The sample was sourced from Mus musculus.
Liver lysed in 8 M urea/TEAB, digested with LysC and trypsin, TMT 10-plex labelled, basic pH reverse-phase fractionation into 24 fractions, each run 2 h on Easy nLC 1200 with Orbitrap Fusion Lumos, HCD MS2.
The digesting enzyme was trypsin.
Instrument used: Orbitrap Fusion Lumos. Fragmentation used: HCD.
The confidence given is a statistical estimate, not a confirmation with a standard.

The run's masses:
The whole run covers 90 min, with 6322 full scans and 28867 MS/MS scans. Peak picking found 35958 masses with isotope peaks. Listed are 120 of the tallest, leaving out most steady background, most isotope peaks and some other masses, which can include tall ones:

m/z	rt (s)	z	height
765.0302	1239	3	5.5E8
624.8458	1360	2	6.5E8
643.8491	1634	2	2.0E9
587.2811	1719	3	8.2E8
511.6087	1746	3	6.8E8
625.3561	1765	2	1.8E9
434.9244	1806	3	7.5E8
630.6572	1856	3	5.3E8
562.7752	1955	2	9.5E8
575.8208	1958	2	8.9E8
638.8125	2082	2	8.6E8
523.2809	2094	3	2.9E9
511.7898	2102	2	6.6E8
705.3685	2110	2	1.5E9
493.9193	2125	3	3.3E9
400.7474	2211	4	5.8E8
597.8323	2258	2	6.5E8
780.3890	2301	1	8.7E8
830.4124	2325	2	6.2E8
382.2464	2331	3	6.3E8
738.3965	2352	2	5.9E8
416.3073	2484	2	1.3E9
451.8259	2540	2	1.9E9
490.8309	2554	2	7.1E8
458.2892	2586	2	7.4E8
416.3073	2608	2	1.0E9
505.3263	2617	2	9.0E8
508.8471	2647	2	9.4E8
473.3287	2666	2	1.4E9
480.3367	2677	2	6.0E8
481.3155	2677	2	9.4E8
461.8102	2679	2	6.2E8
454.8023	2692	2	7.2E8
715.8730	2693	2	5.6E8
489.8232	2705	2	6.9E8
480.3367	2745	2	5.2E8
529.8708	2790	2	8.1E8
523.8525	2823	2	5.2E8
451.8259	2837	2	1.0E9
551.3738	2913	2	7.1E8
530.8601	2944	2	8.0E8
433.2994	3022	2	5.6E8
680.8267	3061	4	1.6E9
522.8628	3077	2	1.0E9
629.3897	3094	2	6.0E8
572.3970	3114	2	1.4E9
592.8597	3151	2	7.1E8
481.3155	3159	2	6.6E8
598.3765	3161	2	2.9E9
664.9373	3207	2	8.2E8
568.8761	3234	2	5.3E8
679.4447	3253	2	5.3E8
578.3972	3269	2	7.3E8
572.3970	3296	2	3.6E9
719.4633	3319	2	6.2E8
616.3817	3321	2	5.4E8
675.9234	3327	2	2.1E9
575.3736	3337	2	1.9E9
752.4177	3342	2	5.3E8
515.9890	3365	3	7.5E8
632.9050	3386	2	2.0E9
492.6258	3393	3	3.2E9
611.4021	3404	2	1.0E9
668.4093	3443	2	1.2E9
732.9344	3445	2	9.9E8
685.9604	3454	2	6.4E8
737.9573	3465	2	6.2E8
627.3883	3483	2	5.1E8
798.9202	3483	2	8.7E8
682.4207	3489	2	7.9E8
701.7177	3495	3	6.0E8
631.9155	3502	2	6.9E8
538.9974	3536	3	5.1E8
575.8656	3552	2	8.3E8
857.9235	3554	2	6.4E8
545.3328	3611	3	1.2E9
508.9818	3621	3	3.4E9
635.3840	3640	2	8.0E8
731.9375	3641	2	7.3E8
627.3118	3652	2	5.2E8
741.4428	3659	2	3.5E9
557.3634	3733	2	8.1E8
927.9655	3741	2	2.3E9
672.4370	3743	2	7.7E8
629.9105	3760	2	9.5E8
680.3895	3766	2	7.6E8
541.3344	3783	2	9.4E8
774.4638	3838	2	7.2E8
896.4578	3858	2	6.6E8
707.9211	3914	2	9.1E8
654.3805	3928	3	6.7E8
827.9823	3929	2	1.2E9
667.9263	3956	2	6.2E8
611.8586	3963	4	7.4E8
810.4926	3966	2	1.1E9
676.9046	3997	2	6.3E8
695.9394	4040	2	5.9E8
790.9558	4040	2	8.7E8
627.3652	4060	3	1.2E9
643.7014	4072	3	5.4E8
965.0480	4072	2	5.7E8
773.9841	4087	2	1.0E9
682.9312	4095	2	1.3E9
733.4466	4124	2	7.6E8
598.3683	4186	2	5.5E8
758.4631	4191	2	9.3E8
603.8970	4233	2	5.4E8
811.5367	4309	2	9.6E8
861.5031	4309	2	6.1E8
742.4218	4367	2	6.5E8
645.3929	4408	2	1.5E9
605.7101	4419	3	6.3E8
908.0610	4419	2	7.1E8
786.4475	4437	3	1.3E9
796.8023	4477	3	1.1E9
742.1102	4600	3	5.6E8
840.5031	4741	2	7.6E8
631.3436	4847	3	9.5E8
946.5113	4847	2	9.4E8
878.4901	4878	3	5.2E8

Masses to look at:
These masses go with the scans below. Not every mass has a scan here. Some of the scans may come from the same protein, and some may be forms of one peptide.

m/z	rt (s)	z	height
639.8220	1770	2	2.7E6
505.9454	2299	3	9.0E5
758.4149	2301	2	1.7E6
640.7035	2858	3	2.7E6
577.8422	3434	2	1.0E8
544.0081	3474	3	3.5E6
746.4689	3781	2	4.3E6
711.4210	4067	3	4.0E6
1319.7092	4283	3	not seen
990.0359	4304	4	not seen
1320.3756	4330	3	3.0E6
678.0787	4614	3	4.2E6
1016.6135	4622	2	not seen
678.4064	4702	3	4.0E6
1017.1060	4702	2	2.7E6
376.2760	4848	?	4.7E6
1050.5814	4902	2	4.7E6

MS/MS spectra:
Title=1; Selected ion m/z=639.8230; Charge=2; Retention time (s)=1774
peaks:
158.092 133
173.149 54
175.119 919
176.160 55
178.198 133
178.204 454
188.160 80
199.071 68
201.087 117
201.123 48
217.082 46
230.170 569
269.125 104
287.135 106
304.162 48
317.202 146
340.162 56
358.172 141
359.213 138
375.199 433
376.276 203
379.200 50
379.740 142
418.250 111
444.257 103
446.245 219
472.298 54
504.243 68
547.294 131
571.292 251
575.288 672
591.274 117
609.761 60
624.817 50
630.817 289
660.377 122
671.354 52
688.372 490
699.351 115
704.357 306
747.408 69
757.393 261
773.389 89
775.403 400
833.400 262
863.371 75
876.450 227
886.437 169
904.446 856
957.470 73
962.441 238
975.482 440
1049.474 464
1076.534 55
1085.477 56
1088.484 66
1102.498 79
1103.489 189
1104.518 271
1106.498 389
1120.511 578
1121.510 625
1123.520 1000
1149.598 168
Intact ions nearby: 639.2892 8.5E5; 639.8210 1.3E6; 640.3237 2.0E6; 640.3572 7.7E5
Peaks accounted for: 175.119 [y1], 304.162 [y2], 375.199 [y3], 504.243 [y4], 591.274 [y5], 704.357 [y6], 833.400 [y7], 962.441 [y8], 317.202 [b1], 446.245 [b2], 575.288 [b3], 688.372 [b4], 775.403 [b5], 904.446 [b6], 975.482 [b7], 1104.518 [b8], 158.092 [y1-NH3], 287.135 [y2-NH3], 358.172 [y3-NH3], 757.393 [b5-H2O], 886.437 [b6-H2O], 957.470 [b7-H2O], 418.250 [a2], 547.294 [a3], 660.377 [a4], 747.408 [a5], 876.450 [a6], 1076.534 [a8], 630.817 [precursor-H2O 2+], 199.071 [int. SE-H2O], 201.087 [int. EA], 201.123 [int. LS], 217.082 [int. SE], 230.170 [intact tag]
Top candidate: [TMT6plex]-SEELSEAER [secure]
Source protein: Cytoglobin (Cygb, Q9CX80)

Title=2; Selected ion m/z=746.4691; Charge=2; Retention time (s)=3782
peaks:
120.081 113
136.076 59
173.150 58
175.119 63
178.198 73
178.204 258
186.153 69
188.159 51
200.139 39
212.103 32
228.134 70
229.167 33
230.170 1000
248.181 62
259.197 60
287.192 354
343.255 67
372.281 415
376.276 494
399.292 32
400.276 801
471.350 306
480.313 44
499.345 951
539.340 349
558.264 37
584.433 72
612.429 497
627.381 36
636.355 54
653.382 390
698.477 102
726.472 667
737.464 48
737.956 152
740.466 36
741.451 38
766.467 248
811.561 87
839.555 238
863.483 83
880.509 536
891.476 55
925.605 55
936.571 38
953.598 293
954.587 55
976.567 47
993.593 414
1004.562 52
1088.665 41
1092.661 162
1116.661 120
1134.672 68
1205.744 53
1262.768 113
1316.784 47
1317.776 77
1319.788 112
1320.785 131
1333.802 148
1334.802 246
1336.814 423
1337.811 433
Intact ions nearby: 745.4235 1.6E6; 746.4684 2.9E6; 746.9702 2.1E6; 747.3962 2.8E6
Peaks accounted for: 376.276 [y1], 539.340 [y2], 653.382 [y3], 766.467 [y4], 880.509 [y5], 993.593 [y6], 1092.661 [y7], 1205.744 [y8], 287.192 [b1], 400.276 [b2], 499.345 [b3], 612.429 [b4], 726.472 [b5], 839.555 [b6], 953.598 [b7], 1116.661 [b8], 636.355 [y3-NH3], 863.483 [y5-NH3], 976.567 [y6-NH3], 936.571 [b7-NH3], 259.197 [a1], 372.281 [a2], 471.350 [a3], 584.433 [a4], 698.477 [a5], 811.561 [a6], 925.605 [a7], 1088.665 [a8], 737.464 [precursor-H2O 2+], 737.956 [precursor-NH3 2+], 200.139 [int. IN-CO], 228.134 [int. IN], 136.076 [immonium Y], 230.170 [intact tag]
Top candidate: [TMT6plex]-GLVINLNYK[TMT6plex] [secure]
Source protein: Translocon-associated protein subunit alpha (Ssr1, Q9CY50)

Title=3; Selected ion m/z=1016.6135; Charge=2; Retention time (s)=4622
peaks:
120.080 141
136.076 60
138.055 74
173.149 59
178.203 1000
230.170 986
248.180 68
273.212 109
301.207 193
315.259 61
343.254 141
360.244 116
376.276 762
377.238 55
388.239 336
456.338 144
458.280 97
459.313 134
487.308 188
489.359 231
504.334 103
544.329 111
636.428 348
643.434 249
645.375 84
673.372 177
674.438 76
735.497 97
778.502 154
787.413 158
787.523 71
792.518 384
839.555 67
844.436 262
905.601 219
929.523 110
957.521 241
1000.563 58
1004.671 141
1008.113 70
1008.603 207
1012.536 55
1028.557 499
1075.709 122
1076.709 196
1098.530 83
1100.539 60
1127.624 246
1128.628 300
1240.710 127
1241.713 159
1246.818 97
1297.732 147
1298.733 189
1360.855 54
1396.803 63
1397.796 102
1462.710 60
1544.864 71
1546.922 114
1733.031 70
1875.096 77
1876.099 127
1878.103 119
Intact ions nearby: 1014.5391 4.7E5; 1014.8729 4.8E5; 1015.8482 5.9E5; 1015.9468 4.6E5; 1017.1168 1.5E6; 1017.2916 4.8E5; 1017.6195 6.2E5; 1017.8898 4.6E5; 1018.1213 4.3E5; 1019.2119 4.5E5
Peaks accounted for: 376.276 [y1], 489.359 [y2], 636.428 [y3], 735.497 [y4], 792.518 [y5], 905.601 [y6], 1004.671 [y7], 1075.709 [y8], 301.207 [b1], 388.239 [b2], 487.308 [b3], 544.329 [b4], 673.372 [b5], 787.413 [b6], 844.436 [b7], 957.521 [b8], 1028.557 [b9], 1127.624 [b10], 1240.710 [b11], 1297.732 [b12], 1396.803 [b13], 273.212 [a1], 360.244 [a2], 459.313 [a3], 645.375 [a5], 929.523 [a8], 1000.563 [a9], 120.080 [immonium F], 230.170 [intact tag], 1128.628 [b10 isotope], 1241.713 [b11 isotope], 1298.733 [b12 isotope], 1397.796 [b13 isotope]
Top candidate: [TMT6plex]-ASVGENGLAVIGVFLK[TMT6plex] [secure]
Source protein: Carbonic anhydrase 5A, mitochondrial (Ca5a, P23589)

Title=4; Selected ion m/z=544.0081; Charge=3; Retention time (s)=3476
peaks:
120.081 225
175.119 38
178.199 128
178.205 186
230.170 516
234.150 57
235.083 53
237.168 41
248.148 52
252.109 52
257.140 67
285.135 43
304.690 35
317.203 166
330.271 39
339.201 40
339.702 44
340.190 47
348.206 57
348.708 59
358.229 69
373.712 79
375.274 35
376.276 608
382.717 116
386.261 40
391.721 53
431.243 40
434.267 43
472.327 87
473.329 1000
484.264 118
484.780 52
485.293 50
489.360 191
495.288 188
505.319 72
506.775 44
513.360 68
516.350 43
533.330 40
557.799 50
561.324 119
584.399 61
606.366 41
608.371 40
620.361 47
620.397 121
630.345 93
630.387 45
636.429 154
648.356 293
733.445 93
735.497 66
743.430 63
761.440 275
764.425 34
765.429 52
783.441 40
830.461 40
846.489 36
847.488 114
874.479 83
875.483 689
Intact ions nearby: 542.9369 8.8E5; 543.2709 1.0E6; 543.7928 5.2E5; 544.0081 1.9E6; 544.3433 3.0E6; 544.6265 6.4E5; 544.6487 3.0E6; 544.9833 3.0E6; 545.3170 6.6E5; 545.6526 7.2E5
Peaks accounted for: 376.276 [y1], 489.360 [y2], 636.429 [y3], 735.497 [y4], 358.229 [b1], 495.288 [b2], 248.148 [b2 2+], 608.371 [b3], 304.690 [b3 2+], 348.206 [b4 2+], 391.721 [b5 2+], 339.201 [b4-H2O 2+], 764.425 [b5-H2O], 382.717 [b5-H2O 2+], 120.081 [immonium F], 230.170 [intact tag]
Top candidate: [TMT6plex]-QHLSSIVFIK[TMT6plex] [secure]
Source protein: Eukaryotic translation elongation factor 1 epsilon-1 (Eef1e1, Q9D1M4)

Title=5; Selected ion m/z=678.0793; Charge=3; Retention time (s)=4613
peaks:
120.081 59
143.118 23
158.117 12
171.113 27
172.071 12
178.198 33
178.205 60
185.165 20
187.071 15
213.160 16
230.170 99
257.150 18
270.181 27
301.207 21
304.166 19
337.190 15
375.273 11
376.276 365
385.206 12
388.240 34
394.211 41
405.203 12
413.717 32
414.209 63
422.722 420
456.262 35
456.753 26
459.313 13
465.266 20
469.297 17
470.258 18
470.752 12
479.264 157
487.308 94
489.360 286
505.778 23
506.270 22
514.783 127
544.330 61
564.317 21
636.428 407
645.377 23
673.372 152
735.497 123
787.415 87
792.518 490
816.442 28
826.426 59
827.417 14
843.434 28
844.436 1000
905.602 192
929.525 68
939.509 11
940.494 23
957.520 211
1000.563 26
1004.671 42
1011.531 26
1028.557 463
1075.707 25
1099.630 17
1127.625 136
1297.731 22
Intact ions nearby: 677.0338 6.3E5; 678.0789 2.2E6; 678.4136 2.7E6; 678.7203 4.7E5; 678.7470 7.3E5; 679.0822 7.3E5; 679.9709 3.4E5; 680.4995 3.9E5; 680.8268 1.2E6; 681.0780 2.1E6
The same neutral mass as scan 3, in a different charge state and at about the same time. The peaks in common include scan 3's y1, y2, y3, y4, y5, y6, y7 and y8.
Peaks accounted for: 376.276 [y1], 489.360 [y2], 636.428 [y3], 735.497 [y4], 792.518 [y5], 905.602 [y6], 1004.671 [y7], 1075.707 [y8], 301.207 [b1], 388.240 [b2], 487.308 [b3], 544.330 [b4], 673.372 [b5], 787.415 [b6], 844.436 [b7], 957.520 [b8], 1028.557 [b9], 1127.625 [b10], 1297.731 [b12], 469.297 [b3-H2O], 826.426 [b7-H2O], 827.417 [b7-NH3], 939.509 [b8-H2O], 940.494 [b8-NH3], 1011.531 [b9-NH3], 459.313 [a3], 645.377 [a5], 816.442 [a7], 929.525 [a8], 1000.563 [a9], 1099.630 [a10], 143.118 [int. GL-CO], 171.113 [int. GL], 172.071 [int. NG], 185.165 [int. VI-CO], 187.071 [int. GE], 213.160 [int. VI], 270.181 [int. VIG], 304.166 [int. GVF], 120.081 [immonium F], 230.170 [intact tag]
Top candidate: [TMT6plex]-ASVGENGLAVIGVFLK[TMT6plex] [secure]
Source protein: Carbonic anhydrase 5A, mitochondrial (Ca5a, P23589)

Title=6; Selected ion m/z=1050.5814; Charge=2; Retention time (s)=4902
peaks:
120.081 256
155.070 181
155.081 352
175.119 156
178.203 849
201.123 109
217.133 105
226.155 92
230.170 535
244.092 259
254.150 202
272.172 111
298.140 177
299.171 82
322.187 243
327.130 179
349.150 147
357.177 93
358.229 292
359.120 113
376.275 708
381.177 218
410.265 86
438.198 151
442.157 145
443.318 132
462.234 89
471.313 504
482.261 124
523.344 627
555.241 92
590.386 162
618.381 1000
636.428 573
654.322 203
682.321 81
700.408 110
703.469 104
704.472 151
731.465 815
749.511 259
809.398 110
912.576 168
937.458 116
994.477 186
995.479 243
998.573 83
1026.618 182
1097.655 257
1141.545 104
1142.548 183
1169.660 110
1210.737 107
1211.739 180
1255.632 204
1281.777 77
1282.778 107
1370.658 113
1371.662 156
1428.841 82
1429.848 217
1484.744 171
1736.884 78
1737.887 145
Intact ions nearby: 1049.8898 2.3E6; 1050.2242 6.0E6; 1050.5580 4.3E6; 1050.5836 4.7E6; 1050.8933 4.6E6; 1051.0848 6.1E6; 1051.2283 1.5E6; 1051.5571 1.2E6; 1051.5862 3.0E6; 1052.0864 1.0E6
Peaks accounted for: 376.275 [y1], 523.344 [y2], 636.428 [y3], 749.511 [y4], 912.576 [y5], 1026.618 [y6], 1097.655 [y7], 1210.737 [y8], 1281.777 [y9], 1428.841 [y10], 357.177 [b3], 555.241 [b5-H2O], 201.123 [a2], 299.171 [int. LAN], 349.150 [int. ANY], 359.120 [int. DQD], 462.234 [int. LANY], 120.081 [immonium F], 230.170 [intact tag], 1282.778 [y9 isotope]
Top candidate: LDQDTVFALANYILFK[TMT6plex] [secure]
Source protein: Alpha-1-antitrypsin 1-1 (Serpina1a, P07758) (or a close relative)

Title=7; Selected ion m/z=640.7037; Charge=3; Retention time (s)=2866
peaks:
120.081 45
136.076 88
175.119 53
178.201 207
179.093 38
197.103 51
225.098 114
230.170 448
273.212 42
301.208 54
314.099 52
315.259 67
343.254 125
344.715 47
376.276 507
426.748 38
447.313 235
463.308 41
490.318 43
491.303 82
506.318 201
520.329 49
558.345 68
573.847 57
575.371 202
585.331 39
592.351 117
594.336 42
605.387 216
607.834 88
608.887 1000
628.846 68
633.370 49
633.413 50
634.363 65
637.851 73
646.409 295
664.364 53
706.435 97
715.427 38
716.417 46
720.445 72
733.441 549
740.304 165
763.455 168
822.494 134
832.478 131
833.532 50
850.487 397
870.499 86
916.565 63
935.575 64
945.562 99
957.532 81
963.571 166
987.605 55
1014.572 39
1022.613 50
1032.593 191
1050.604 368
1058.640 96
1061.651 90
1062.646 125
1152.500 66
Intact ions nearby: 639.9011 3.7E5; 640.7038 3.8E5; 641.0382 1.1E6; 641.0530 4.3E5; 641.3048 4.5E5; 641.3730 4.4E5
Peaks accounted for: 376.276 [y1], 447.313 [y2], 575.371 [y3], 646.409 [y4], 733.441 [y5], 870.499 [y6], 957.532 [y7], 607.834 [y10 2+], 343.254 [b1], 506.318 [b2], 605.387 [b3], 706.435 [b4], 763.455 [b5], 850.487 [b6], 963.571 [b7], 1050.604 [b8], 594.336 [b9 2+], 637.851 [b10 2+], 558.345 [y3-NH3], 715.427 [y5-H2O], 716.417 [y5-NH3], 426.748 [y6-H2O 2+], 832.478 [b6-H2O], 945.562 [b7-H2O], 1032.593 [b8-H2O], 585.331 [b9-H2O 2+], 628.846 [b10-H2O 2+], 664.364 [b11-H2O 2+], 315.259 [a1], 822.494 [a6], 935.575 [a7], 1022.613 [a8], 197.103 [int. SH-CO], 225.098 [int. SH], 136.076 [immonium Y], 230.170 [intact tag]
Top candidate: [TMT6plex]-IYVTGSLSHSAQAK[TMT6plex] [secure]
Source protein: Vitronectin (Vtn, P29788)

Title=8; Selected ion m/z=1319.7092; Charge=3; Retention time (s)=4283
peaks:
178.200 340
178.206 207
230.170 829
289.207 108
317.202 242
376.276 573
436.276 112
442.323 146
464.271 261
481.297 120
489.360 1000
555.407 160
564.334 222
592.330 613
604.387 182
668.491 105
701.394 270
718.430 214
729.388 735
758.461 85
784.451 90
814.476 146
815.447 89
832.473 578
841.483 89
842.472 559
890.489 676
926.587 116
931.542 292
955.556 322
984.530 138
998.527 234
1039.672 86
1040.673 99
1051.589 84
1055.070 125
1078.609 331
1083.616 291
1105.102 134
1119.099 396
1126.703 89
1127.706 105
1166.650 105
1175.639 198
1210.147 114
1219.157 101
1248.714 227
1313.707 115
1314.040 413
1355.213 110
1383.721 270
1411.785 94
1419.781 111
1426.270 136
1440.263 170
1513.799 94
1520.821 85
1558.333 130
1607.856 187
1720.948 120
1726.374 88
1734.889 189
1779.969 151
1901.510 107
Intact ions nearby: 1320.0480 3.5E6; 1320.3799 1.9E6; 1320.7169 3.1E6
Peaks accounted for: 376.276 [y1], 489.360 [y2], 604.387 [y3], 718.430 [y4], 832.473 [y5], 931.542 [y6], 1078.609 [y7], 1248.714 [y9], 1419.781 [y11], 1520.821 [y12], 1607.856 [y13], 1720.948 [y14], 1558.333 [y26 2+], 317.202 [b1], 464.271 [b2], 592.330 [b3], 729.388 [b4], 842.472 [b5], 955.556 [b6], 1083.616 [b7], 1411.785 [b10], 784.451 [b11 2+], 1779.969 [b13], 890.489 [b13 2+], 998.527 [b15 2+], 1055.070 [b16 2+], 1119.099 [b17 2+], 1175.639 [b18 2+], 1219.157 [b19 2+], 1355.213 [b22 2+], 1383.721 [b23 2+], 1440.263 [b24 2+], 1513.799 [b25 2+], 1734.889 [b29 2+], 815.447 [y5-NH3], 1166.650 [b8-H2O], 1210.147 [b19-H2O 2+], 1726.374 [b29-NH3 2+], 289.207 [a1], 436.276 [a2], 564.334 [a3], 701.394 [a4], 814.476 [a5], 1313.707 [precursor-H2O 3+], 1314.040 [precursor-NH3 3+], 230.170 [intact tag]
Top candidate: [TMT6plex]-SFQHLLQTLNRPDSELQLSTGNGLFVNNDLK[TMT6plex] [secure]
Source protein: Alpha-1-antitrypsin 1-1 (Serpina1a, P07758) (or a close relative)

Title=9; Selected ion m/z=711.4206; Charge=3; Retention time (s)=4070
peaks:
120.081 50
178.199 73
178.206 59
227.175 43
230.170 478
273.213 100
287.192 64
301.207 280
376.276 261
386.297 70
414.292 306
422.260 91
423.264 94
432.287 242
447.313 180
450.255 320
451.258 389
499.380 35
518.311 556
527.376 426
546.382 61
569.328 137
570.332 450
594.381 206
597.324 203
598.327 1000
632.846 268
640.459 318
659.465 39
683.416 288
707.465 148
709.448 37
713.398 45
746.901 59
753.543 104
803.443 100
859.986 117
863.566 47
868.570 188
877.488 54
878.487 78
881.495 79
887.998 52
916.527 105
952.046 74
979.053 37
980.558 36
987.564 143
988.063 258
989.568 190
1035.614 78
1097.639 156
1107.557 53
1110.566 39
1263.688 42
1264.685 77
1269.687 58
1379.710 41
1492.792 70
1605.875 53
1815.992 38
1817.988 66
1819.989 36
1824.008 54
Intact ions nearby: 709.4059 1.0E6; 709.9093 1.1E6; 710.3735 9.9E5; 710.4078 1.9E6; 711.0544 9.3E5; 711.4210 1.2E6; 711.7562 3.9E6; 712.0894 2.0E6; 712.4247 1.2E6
Peaks accounted for: 376.276 [y1], 447.313 [y2], 594.381 [y3], 707.465 [y4], 863.566 [y5], 432.287 [y5 2+], 1035.614 [y7], 518.311 [y7 2+], 1264.685 [y9], 632.846 [y9 2+], 1379.710 [y10], 1492.792 [y11], 746.901 [y11 2+], 1605.875 [y12], 803.443 [y12 2+], 859.986 [y13 2+], 916.527 [y14 2+], 301.207 [b1], 414.292 [b2], 527.376 [b3], 640.459 [b4], 753.543 [b5], 868.570 [b6], 1097.639 [b8], 1269.687 [b10], 713.398 [b11 2+], 273.213 [a1], 386.297 [a2], 499.380 [a3], 227.175 [int. IL], 120.081 [immonium F], 230.170 [intact tag]
Top candidate: [TMT6plex]-AILILDNDGDRLFAK[TMT6plex] [secure]
Source protein: Coatomer subunit zeta-1 (Copz1, P61924)

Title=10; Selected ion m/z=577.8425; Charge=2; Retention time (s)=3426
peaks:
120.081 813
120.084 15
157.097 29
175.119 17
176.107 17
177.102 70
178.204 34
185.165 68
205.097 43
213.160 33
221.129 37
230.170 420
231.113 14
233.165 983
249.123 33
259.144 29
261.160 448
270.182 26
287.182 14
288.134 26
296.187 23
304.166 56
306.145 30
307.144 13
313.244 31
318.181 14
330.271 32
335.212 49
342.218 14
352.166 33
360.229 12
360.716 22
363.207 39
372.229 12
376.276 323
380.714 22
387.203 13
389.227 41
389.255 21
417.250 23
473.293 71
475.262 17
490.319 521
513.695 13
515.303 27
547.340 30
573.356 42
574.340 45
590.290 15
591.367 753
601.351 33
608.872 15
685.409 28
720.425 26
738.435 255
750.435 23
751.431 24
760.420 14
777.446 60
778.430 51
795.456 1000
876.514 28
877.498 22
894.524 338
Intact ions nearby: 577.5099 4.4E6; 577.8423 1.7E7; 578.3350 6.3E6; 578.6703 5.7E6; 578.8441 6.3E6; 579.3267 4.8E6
Peaks accounted for: 376.276 [y1], 490.319 [y2], 591.367 [y3], 738.435 [y4], 795.456 [y5], 894.524 [y6], 261.160 [b2], 360.229 [b3], 417.250 [b4], 473.293 [y2-NH3], 573.356 [y3-H2O], 574.340 [y3-NH3], 720.425 [y4-H2O], 360.716 [y4-H2O 2+], 777.446 [y5-H2O], 778.430 [y5-NH3], 389.227 [y5-H2O 2+], 876.514 [y6-H2O], 877.498 [y6-NH3], 342.218 [b3-H2O], 233.165 [a2], 389.255 [a4], 157.097 [int. VG], 177.102 [int. GF-CO], 185.165 [int. LV-CO], 205.097 [int. GF], 213.160 [int. LV], 221.129 [int. FT-CO], 231.113 [int. FT-H2O], 249.123 [int. FT], 270.182 [int. LVG], 288.134 [int. GFT-H2O], 304.166 [int. VGF], 306.145 [int. GFT], 120.081 [immonium F], 230.170 [intact tag]
Top candidate: FLVGFTNK[TMT6plex] [secure]
Source protein: Translocon-associated protein subunit alpha (Ssr1, Q9CY50)

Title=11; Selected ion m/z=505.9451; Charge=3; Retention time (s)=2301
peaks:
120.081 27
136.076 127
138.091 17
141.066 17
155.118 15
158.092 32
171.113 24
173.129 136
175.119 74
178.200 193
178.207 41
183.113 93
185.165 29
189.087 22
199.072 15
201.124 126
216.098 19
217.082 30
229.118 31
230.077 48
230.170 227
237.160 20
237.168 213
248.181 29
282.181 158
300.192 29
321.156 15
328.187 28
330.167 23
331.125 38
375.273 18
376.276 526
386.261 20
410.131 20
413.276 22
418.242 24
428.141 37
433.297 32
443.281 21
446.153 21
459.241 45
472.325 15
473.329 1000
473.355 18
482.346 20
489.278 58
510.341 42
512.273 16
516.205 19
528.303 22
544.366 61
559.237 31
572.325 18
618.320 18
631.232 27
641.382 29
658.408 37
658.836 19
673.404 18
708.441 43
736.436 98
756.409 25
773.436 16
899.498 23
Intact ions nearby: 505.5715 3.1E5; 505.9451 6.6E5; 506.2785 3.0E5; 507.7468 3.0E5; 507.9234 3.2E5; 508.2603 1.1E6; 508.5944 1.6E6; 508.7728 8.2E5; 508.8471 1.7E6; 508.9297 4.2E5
Peaks accounted for: 376.276 [y1], 473.329 [y2], 237.168 [y2 2+], 544.366 [y3], 658.408 [y4], 773.436 [y5], 201.124 [b2], 300.192 [b3], 413.276 [b4], 528.303 [b5], 641.382 [y4-NH3], 756.409 [y5-NH3], 183.113 [b2-H2O], 282.181 [b3-H2O], 173.129 [a2], 189.087 [int. DT-CO], 199.072 [int. DT-H2O], 216.098 [int. TN], 217.082 [int. DT], 229.118 [int. LD], 230.077 [int. ND], 328.187 [int. VLD], 330.167 [int. LDT], 331.125 [int. DTN], 446.153 [int. DTND], 230.170 [intact tag]
Top candidate: VTVLDTNDNAPK[TMT6plex] [secure]
Source protein: Protocadherin 1 (Pcdh1, F7BJK1)

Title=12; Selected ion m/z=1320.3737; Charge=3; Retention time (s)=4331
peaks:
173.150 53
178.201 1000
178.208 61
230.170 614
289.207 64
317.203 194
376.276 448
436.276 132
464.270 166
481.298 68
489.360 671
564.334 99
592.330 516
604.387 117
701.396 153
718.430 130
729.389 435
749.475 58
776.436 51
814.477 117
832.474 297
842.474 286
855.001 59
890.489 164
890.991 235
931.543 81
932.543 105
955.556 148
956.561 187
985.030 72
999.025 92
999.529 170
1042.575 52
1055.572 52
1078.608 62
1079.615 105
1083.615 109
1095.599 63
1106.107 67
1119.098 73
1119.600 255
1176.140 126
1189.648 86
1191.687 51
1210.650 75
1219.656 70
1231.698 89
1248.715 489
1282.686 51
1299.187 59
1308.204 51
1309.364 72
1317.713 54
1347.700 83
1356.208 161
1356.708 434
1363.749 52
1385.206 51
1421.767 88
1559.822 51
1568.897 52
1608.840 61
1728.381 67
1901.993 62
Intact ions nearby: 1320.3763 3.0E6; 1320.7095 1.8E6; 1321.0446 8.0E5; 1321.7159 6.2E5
Peaks accounted for: 376.276 [y1], 489.360 [y2], 604.387 [y3], 718.430 [y4], 832.474 [y5], 931.543 [y6], 1078.608 [y7], 1191.687 [y8], 1248.715 [y9], 317.203 [b1], 464.270 [b2], 592.330 [b3], 729.389 [b4], 842.474 [b5], 955.556 [b6], 1083.615 [b7], 999.025 [b15 2+], 1119.600 [b17 2+], 1176.140 [b18 2+], 1219.656 [b19 2+], 1231.698 [y9-NH3], 1210.650 [b19-H2O 2+], 289.207 [a1], 436.276 [a2], 564.334 [a3], 701.396 [a4], 814.477 [a5], 230.170 [intact tag], 932.543 [y6 isotope], 956.561 [b6 isotope], 999.529 [b15 2+ isotope], 1079.615 [y7 isotope]
Top candidate: [TMT6plex]-SFQHLLQTLN[Deamidated]RPDSELQLSTGNGLFVNNDLK[TMT6plex] as its M+1 isotope [uncertain] or [TMT6plex]-SFQHLLQTLNRPDSELQLSTGN[Deamidated]GLFVNNDLK[TMT6plex] as its M+1 isotope [outside chance]
Source protein: Alpha-1-antitrypsin 1-1 (Serpina1a, P07758) (or a close relative)

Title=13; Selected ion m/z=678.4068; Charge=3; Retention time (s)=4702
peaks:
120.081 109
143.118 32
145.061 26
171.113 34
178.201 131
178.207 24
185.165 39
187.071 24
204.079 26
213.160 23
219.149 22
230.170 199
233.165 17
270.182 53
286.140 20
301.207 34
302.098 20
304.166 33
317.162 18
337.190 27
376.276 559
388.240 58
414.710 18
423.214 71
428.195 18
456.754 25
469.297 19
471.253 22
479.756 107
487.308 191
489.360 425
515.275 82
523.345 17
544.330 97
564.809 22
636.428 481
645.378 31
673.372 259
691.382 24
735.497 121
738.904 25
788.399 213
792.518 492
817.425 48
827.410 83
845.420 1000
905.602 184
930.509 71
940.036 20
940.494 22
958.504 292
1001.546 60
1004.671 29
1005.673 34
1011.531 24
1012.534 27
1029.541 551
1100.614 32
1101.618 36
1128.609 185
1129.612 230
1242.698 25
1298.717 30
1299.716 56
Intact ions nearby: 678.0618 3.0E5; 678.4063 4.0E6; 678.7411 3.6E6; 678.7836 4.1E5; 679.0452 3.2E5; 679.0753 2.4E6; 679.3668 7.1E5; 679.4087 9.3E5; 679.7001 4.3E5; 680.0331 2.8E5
Relative to scan 5, the neutral mass is about 0.98 Da heavier. The peaks in common include scan 5's b5, y1, y2, y3, y4, y5, y6 and y7. Shifted by that mass: that scan's b6 to 788.399, b7 to 845.420, b8 to 958.504, b9 to 1029.541, b10 to 1128.609.
Peaks accounted for: 376.276 [y1], 489.360 [y2], 636.428 [y3], 735.497 [y4], 792.518 [y5], 905.602 [y6], 1004.671 [y7], 301.207 [b1], 388.240 [b2], 487.308 [b3], 544.330 [b4], 673.372 [b5], 788.399 [b6], 845.420 [b7], 958.504 [b8], 1029.541 [b9], 1128.609 [b10], 1298.717 [b12], 469.297 [b3-H2O], 827.410 [b7-H2O], 940.494 [b8-H2O], 1011.531 [b9-H2O], 645.378 [a5], 817.425 [a7], 930.509 [a8], 1001.546 [a9], 1100.614 [a10], 143.118 [int. GL-CO], 171.113 [int. GL], 185.165 [int. VI-CO], 187.071 [int. GE], 213.160 [int. VI], 270.182 [int. VIG], 286.140 [int. VGE], 302.098 [int. GEN[Deamidated]], 304.166 [int. GVF], 120.081 [immonium F], 230.170 [intact tag], 1005.673 [y7 isotope], 1012.534 [b9-H2O isotope], 1101.618 [a10 isotope], 1129.612 [b10 isotope]
Top candidate: [TMT6plex]-ASVGEN[Deamidated]GLAVIGVFLK[TMT6plex] [secure]
Source protein: Carbonic anhydrase 5A, mitochondrial (Ca5a, P23589)

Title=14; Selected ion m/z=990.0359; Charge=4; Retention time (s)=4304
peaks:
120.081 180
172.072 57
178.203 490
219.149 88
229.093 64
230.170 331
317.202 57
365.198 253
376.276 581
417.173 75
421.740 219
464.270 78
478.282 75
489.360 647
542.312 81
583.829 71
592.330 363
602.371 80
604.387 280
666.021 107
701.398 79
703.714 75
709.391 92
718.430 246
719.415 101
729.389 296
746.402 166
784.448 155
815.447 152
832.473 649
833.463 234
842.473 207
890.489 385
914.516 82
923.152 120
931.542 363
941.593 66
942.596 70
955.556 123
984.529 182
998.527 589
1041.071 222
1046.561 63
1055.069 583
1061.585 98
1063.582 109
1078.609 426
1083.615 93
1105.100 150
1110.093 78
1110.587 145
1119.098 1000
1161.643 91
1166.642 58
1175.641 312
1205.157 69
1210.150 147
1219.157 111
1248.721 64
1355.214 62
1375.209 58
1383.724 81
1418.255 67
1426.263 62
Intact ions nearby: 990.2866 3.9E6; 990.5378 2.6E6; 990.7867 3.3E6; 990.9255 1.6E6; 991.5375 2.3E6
The same neutral mass as scan 8, at another charge and at about the same time. Recurring here: scan 8's y1, y2, y3, y4, y5, y6, y7 and y9.
Peaks accounted for: 376.276 [y1], 489.360 [y2], 604.387 [y3], 718.430 [y4], 832.473 [y5], 931.542 [y6], 1078.609 [y7], 1248.721 [y9], 317.202 [b1], 464.270 [b2], 592.330 [b3], 729.389 [b4], 365.198 [b4 2+], 842.473 [b5], 421.740 [b5 2+], 955.556 [b6], 478.282 [b6 2+], 1083.615 [b7], 542.312 [b7 2+], 784.448 [b11 2+], 890.489 [b13 2+], 998.527 [b15 2+], 666.021 [b15 3+], 1055.069 [b16 2+], 703.714 [b16 3+], 1119.098 [b17 2+], 746.402 [b17 3+], 1175.641 [b18 2+], 1219.157 [b19 2+], 1355.214 [b22 2+], 1383.724 [b23 2+], 701.398 [y4-NH3], 815.447 [y5-NH3], 914.516 [y6-NH3], 1061.585 [y7-NH3], 1166.642 [b8-H2O], 583.829 [b8-H2O 2+], 1046.561 [b16-NH3 2+], 1110.093 [b17-H2O 2+], 1110.587 [b17-NH3 2+], 1210.150 [b19-H2O 2+], 1375.209 [b23-NH3 2+], 172.072 [int. GN], 229.093 [int. NN], 120.081 [immonium F], 230.170 [intact tag]
Top candidate: [TMT6plex]-SFQHLLQTLNRPDSELQLSTGNGLFVNNDLK[TMT6plex] [secure]
Source protein: Alpha-1-antitrypsin 1-1 (Serpina1a, P07758) (or a close relative)

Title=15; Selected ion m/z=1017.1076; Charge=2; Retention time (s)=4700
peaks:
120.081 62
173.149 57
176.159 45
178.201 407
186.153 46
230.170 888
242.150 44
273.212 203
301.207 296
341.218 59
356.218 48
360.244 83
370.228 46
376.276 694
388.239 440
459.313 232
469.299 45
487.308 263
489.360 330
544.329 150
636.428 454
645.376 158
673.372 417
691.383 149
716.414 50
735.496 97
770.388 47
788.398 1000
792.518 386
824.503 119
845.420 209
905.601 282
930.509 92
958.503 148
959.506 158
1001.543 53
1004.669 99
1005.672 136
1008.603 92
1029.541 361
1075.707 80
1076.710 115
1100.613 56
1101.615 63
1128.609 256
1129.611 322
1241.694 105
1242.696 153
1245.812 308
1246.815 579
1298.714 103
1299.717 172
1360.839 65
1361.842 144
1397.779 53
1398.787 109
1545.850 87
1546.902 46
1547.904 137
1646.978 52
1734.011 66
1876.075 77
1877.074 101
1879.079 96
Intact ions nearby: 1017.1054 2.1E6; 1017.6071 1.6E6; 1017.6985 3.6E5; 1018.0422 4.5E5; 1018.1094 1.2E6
The same neutral mass as scan 13, in a different charge state and at about the same time. Recurring here: scan 13's b12, y1, y2, y3, y4, y5, y6 and y7.
Peaks accounted for: 376.276 [y1], 489.360 [y2], 636.428 [y3], 735.496 [y4], 792.518 [y5], 905.601 [y6], 1004.669 [y7], 1075.707 [y8], 1245.812 [y10], 1360.839 [y11], 1546.902 [y13], 301.207 [b1], 388.239 [b2], 487.308 [b3], 544.329 [b4], 673.372 [b5], 788.398 [b6], 845.420 [b7], 958.503 [b8], 1029.541 [b9], 1128.609 [b10], 1241.694 [b11], 1298.714 [b12], 1397.779 [b13], 370.228 [b2-H2O], 469.299 [b3-H2O], 770.388 [b6-H2O], 273.212 [a1], 360.244 [a2], 459.313 [a3], 645.376 [a5], 930.509 [a8], 1001.543 [a9], 1100.613 [a10], 242.150 [int. GLA], 341.218 [int. GLAV], 120.081 [immonium F], 230.170 [intact tag], 959.506 [b8 isotope], 1101.615 [a10 isotope], 1129.611 [b10 isotope], 1242.696 [b11 isotope]
Top candidate: [TMT6plex]-ASVGEN[Deamidated]GLAVIGVFLK[TMT6plex] [secure]
Source protein: Carbonic anhydrase 5A, mitochondrial (Ca5a, P23589)

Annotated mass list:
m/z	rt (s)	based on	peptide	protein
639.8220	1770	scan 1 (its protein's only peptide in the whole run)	[TMT6plex]-SEELSEAER	Cygb (rests on one peptide)
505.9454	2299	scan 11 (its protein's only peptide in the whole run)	VTVLDTNDNAPK[TMT6plex]	Pcdh1 (rests on one peptide)
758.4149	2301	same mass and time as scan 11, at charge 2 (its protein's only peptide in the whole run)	VTVLDTNDNAPK[TMT6plex]	Pcdh1 (rests on one peptide)
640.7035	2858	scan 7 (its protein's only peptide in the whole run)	[TMT6plex]-IYVTGSLSHSAQAK[TMT6plex]	Vtn (rests on one peptide)
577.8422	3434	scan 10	FLVGFTNK[TMT6plex]	Ssr1
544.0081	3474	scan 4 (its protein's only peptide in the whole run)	[TMT6plex]-QHLSSIVFIK[TMT6plex]	Eef1e1 (rests on one peptide)
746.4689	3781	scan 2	[TMT6plex]-GLVINLNYK[TMT6plex]	Ssr1
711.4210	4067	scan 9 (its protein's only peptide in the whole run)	[TMT6plex]-AILILDNDGDRLFAK[TMT6plex]	Copz1 (rests on one peptide)
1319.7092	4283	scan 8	[TMT6plex]-SFQHLLQTLNRPDSELQLSTGNGLFVNNDLK[TMT6plex]	Serpina1a (or a close relative)
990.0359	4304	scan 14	[TMT6plex]-SFQHLLQTLNRPDSELQLSTGNGLFVNNDLK[TMT6plex]	Serpina1a (or a close relative)
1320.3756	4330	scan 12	[TMT6plex]-SFQHLLQTLN[Deamidated]RPDSELQLSTGNGLFVNNDLK[TMT6plex] as its M+1 isotope (uncertain)	Serpina1a (or a close relative)
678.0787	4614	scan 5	[TMT6plex]-ASVGENGLAVIGVFLK[TMT6plex]	Ca5a
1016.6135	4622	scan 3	[TMT6plex]-ASVGENGLAVIGVFLK[TMT6plex]	Ca5a
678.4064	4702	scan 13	[TMT6plex]-ASVGEN[Deamidated]GLAVIGVFLK[TMT6plex]	Ca5a
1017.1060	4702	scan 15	[TMT6plex]-ASVGEN[Deamidated]GLAVIGVFLK[TMT6plex]	Ca5a
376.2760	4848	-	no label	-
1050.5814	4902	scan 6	LDQDTVFALANYILFK[TMT6plex]	Serpina1a (or a close relative)

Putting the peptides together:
- Scans 2 and 10: 2 peptides of Translocon-associated protein subunit alpha (Ssr1, Q9CY50). These scans cover residues 103-110 and 170-178 of its 286 residues.
- Scans 6, 8, 12 and 14: 2 peptides of Alpha-1-antitrypsin 1-1 (Serpina1a, P07758). These scans cover residues 113-143 and 194-209 of its 413 residues. Each could also come from a close relative.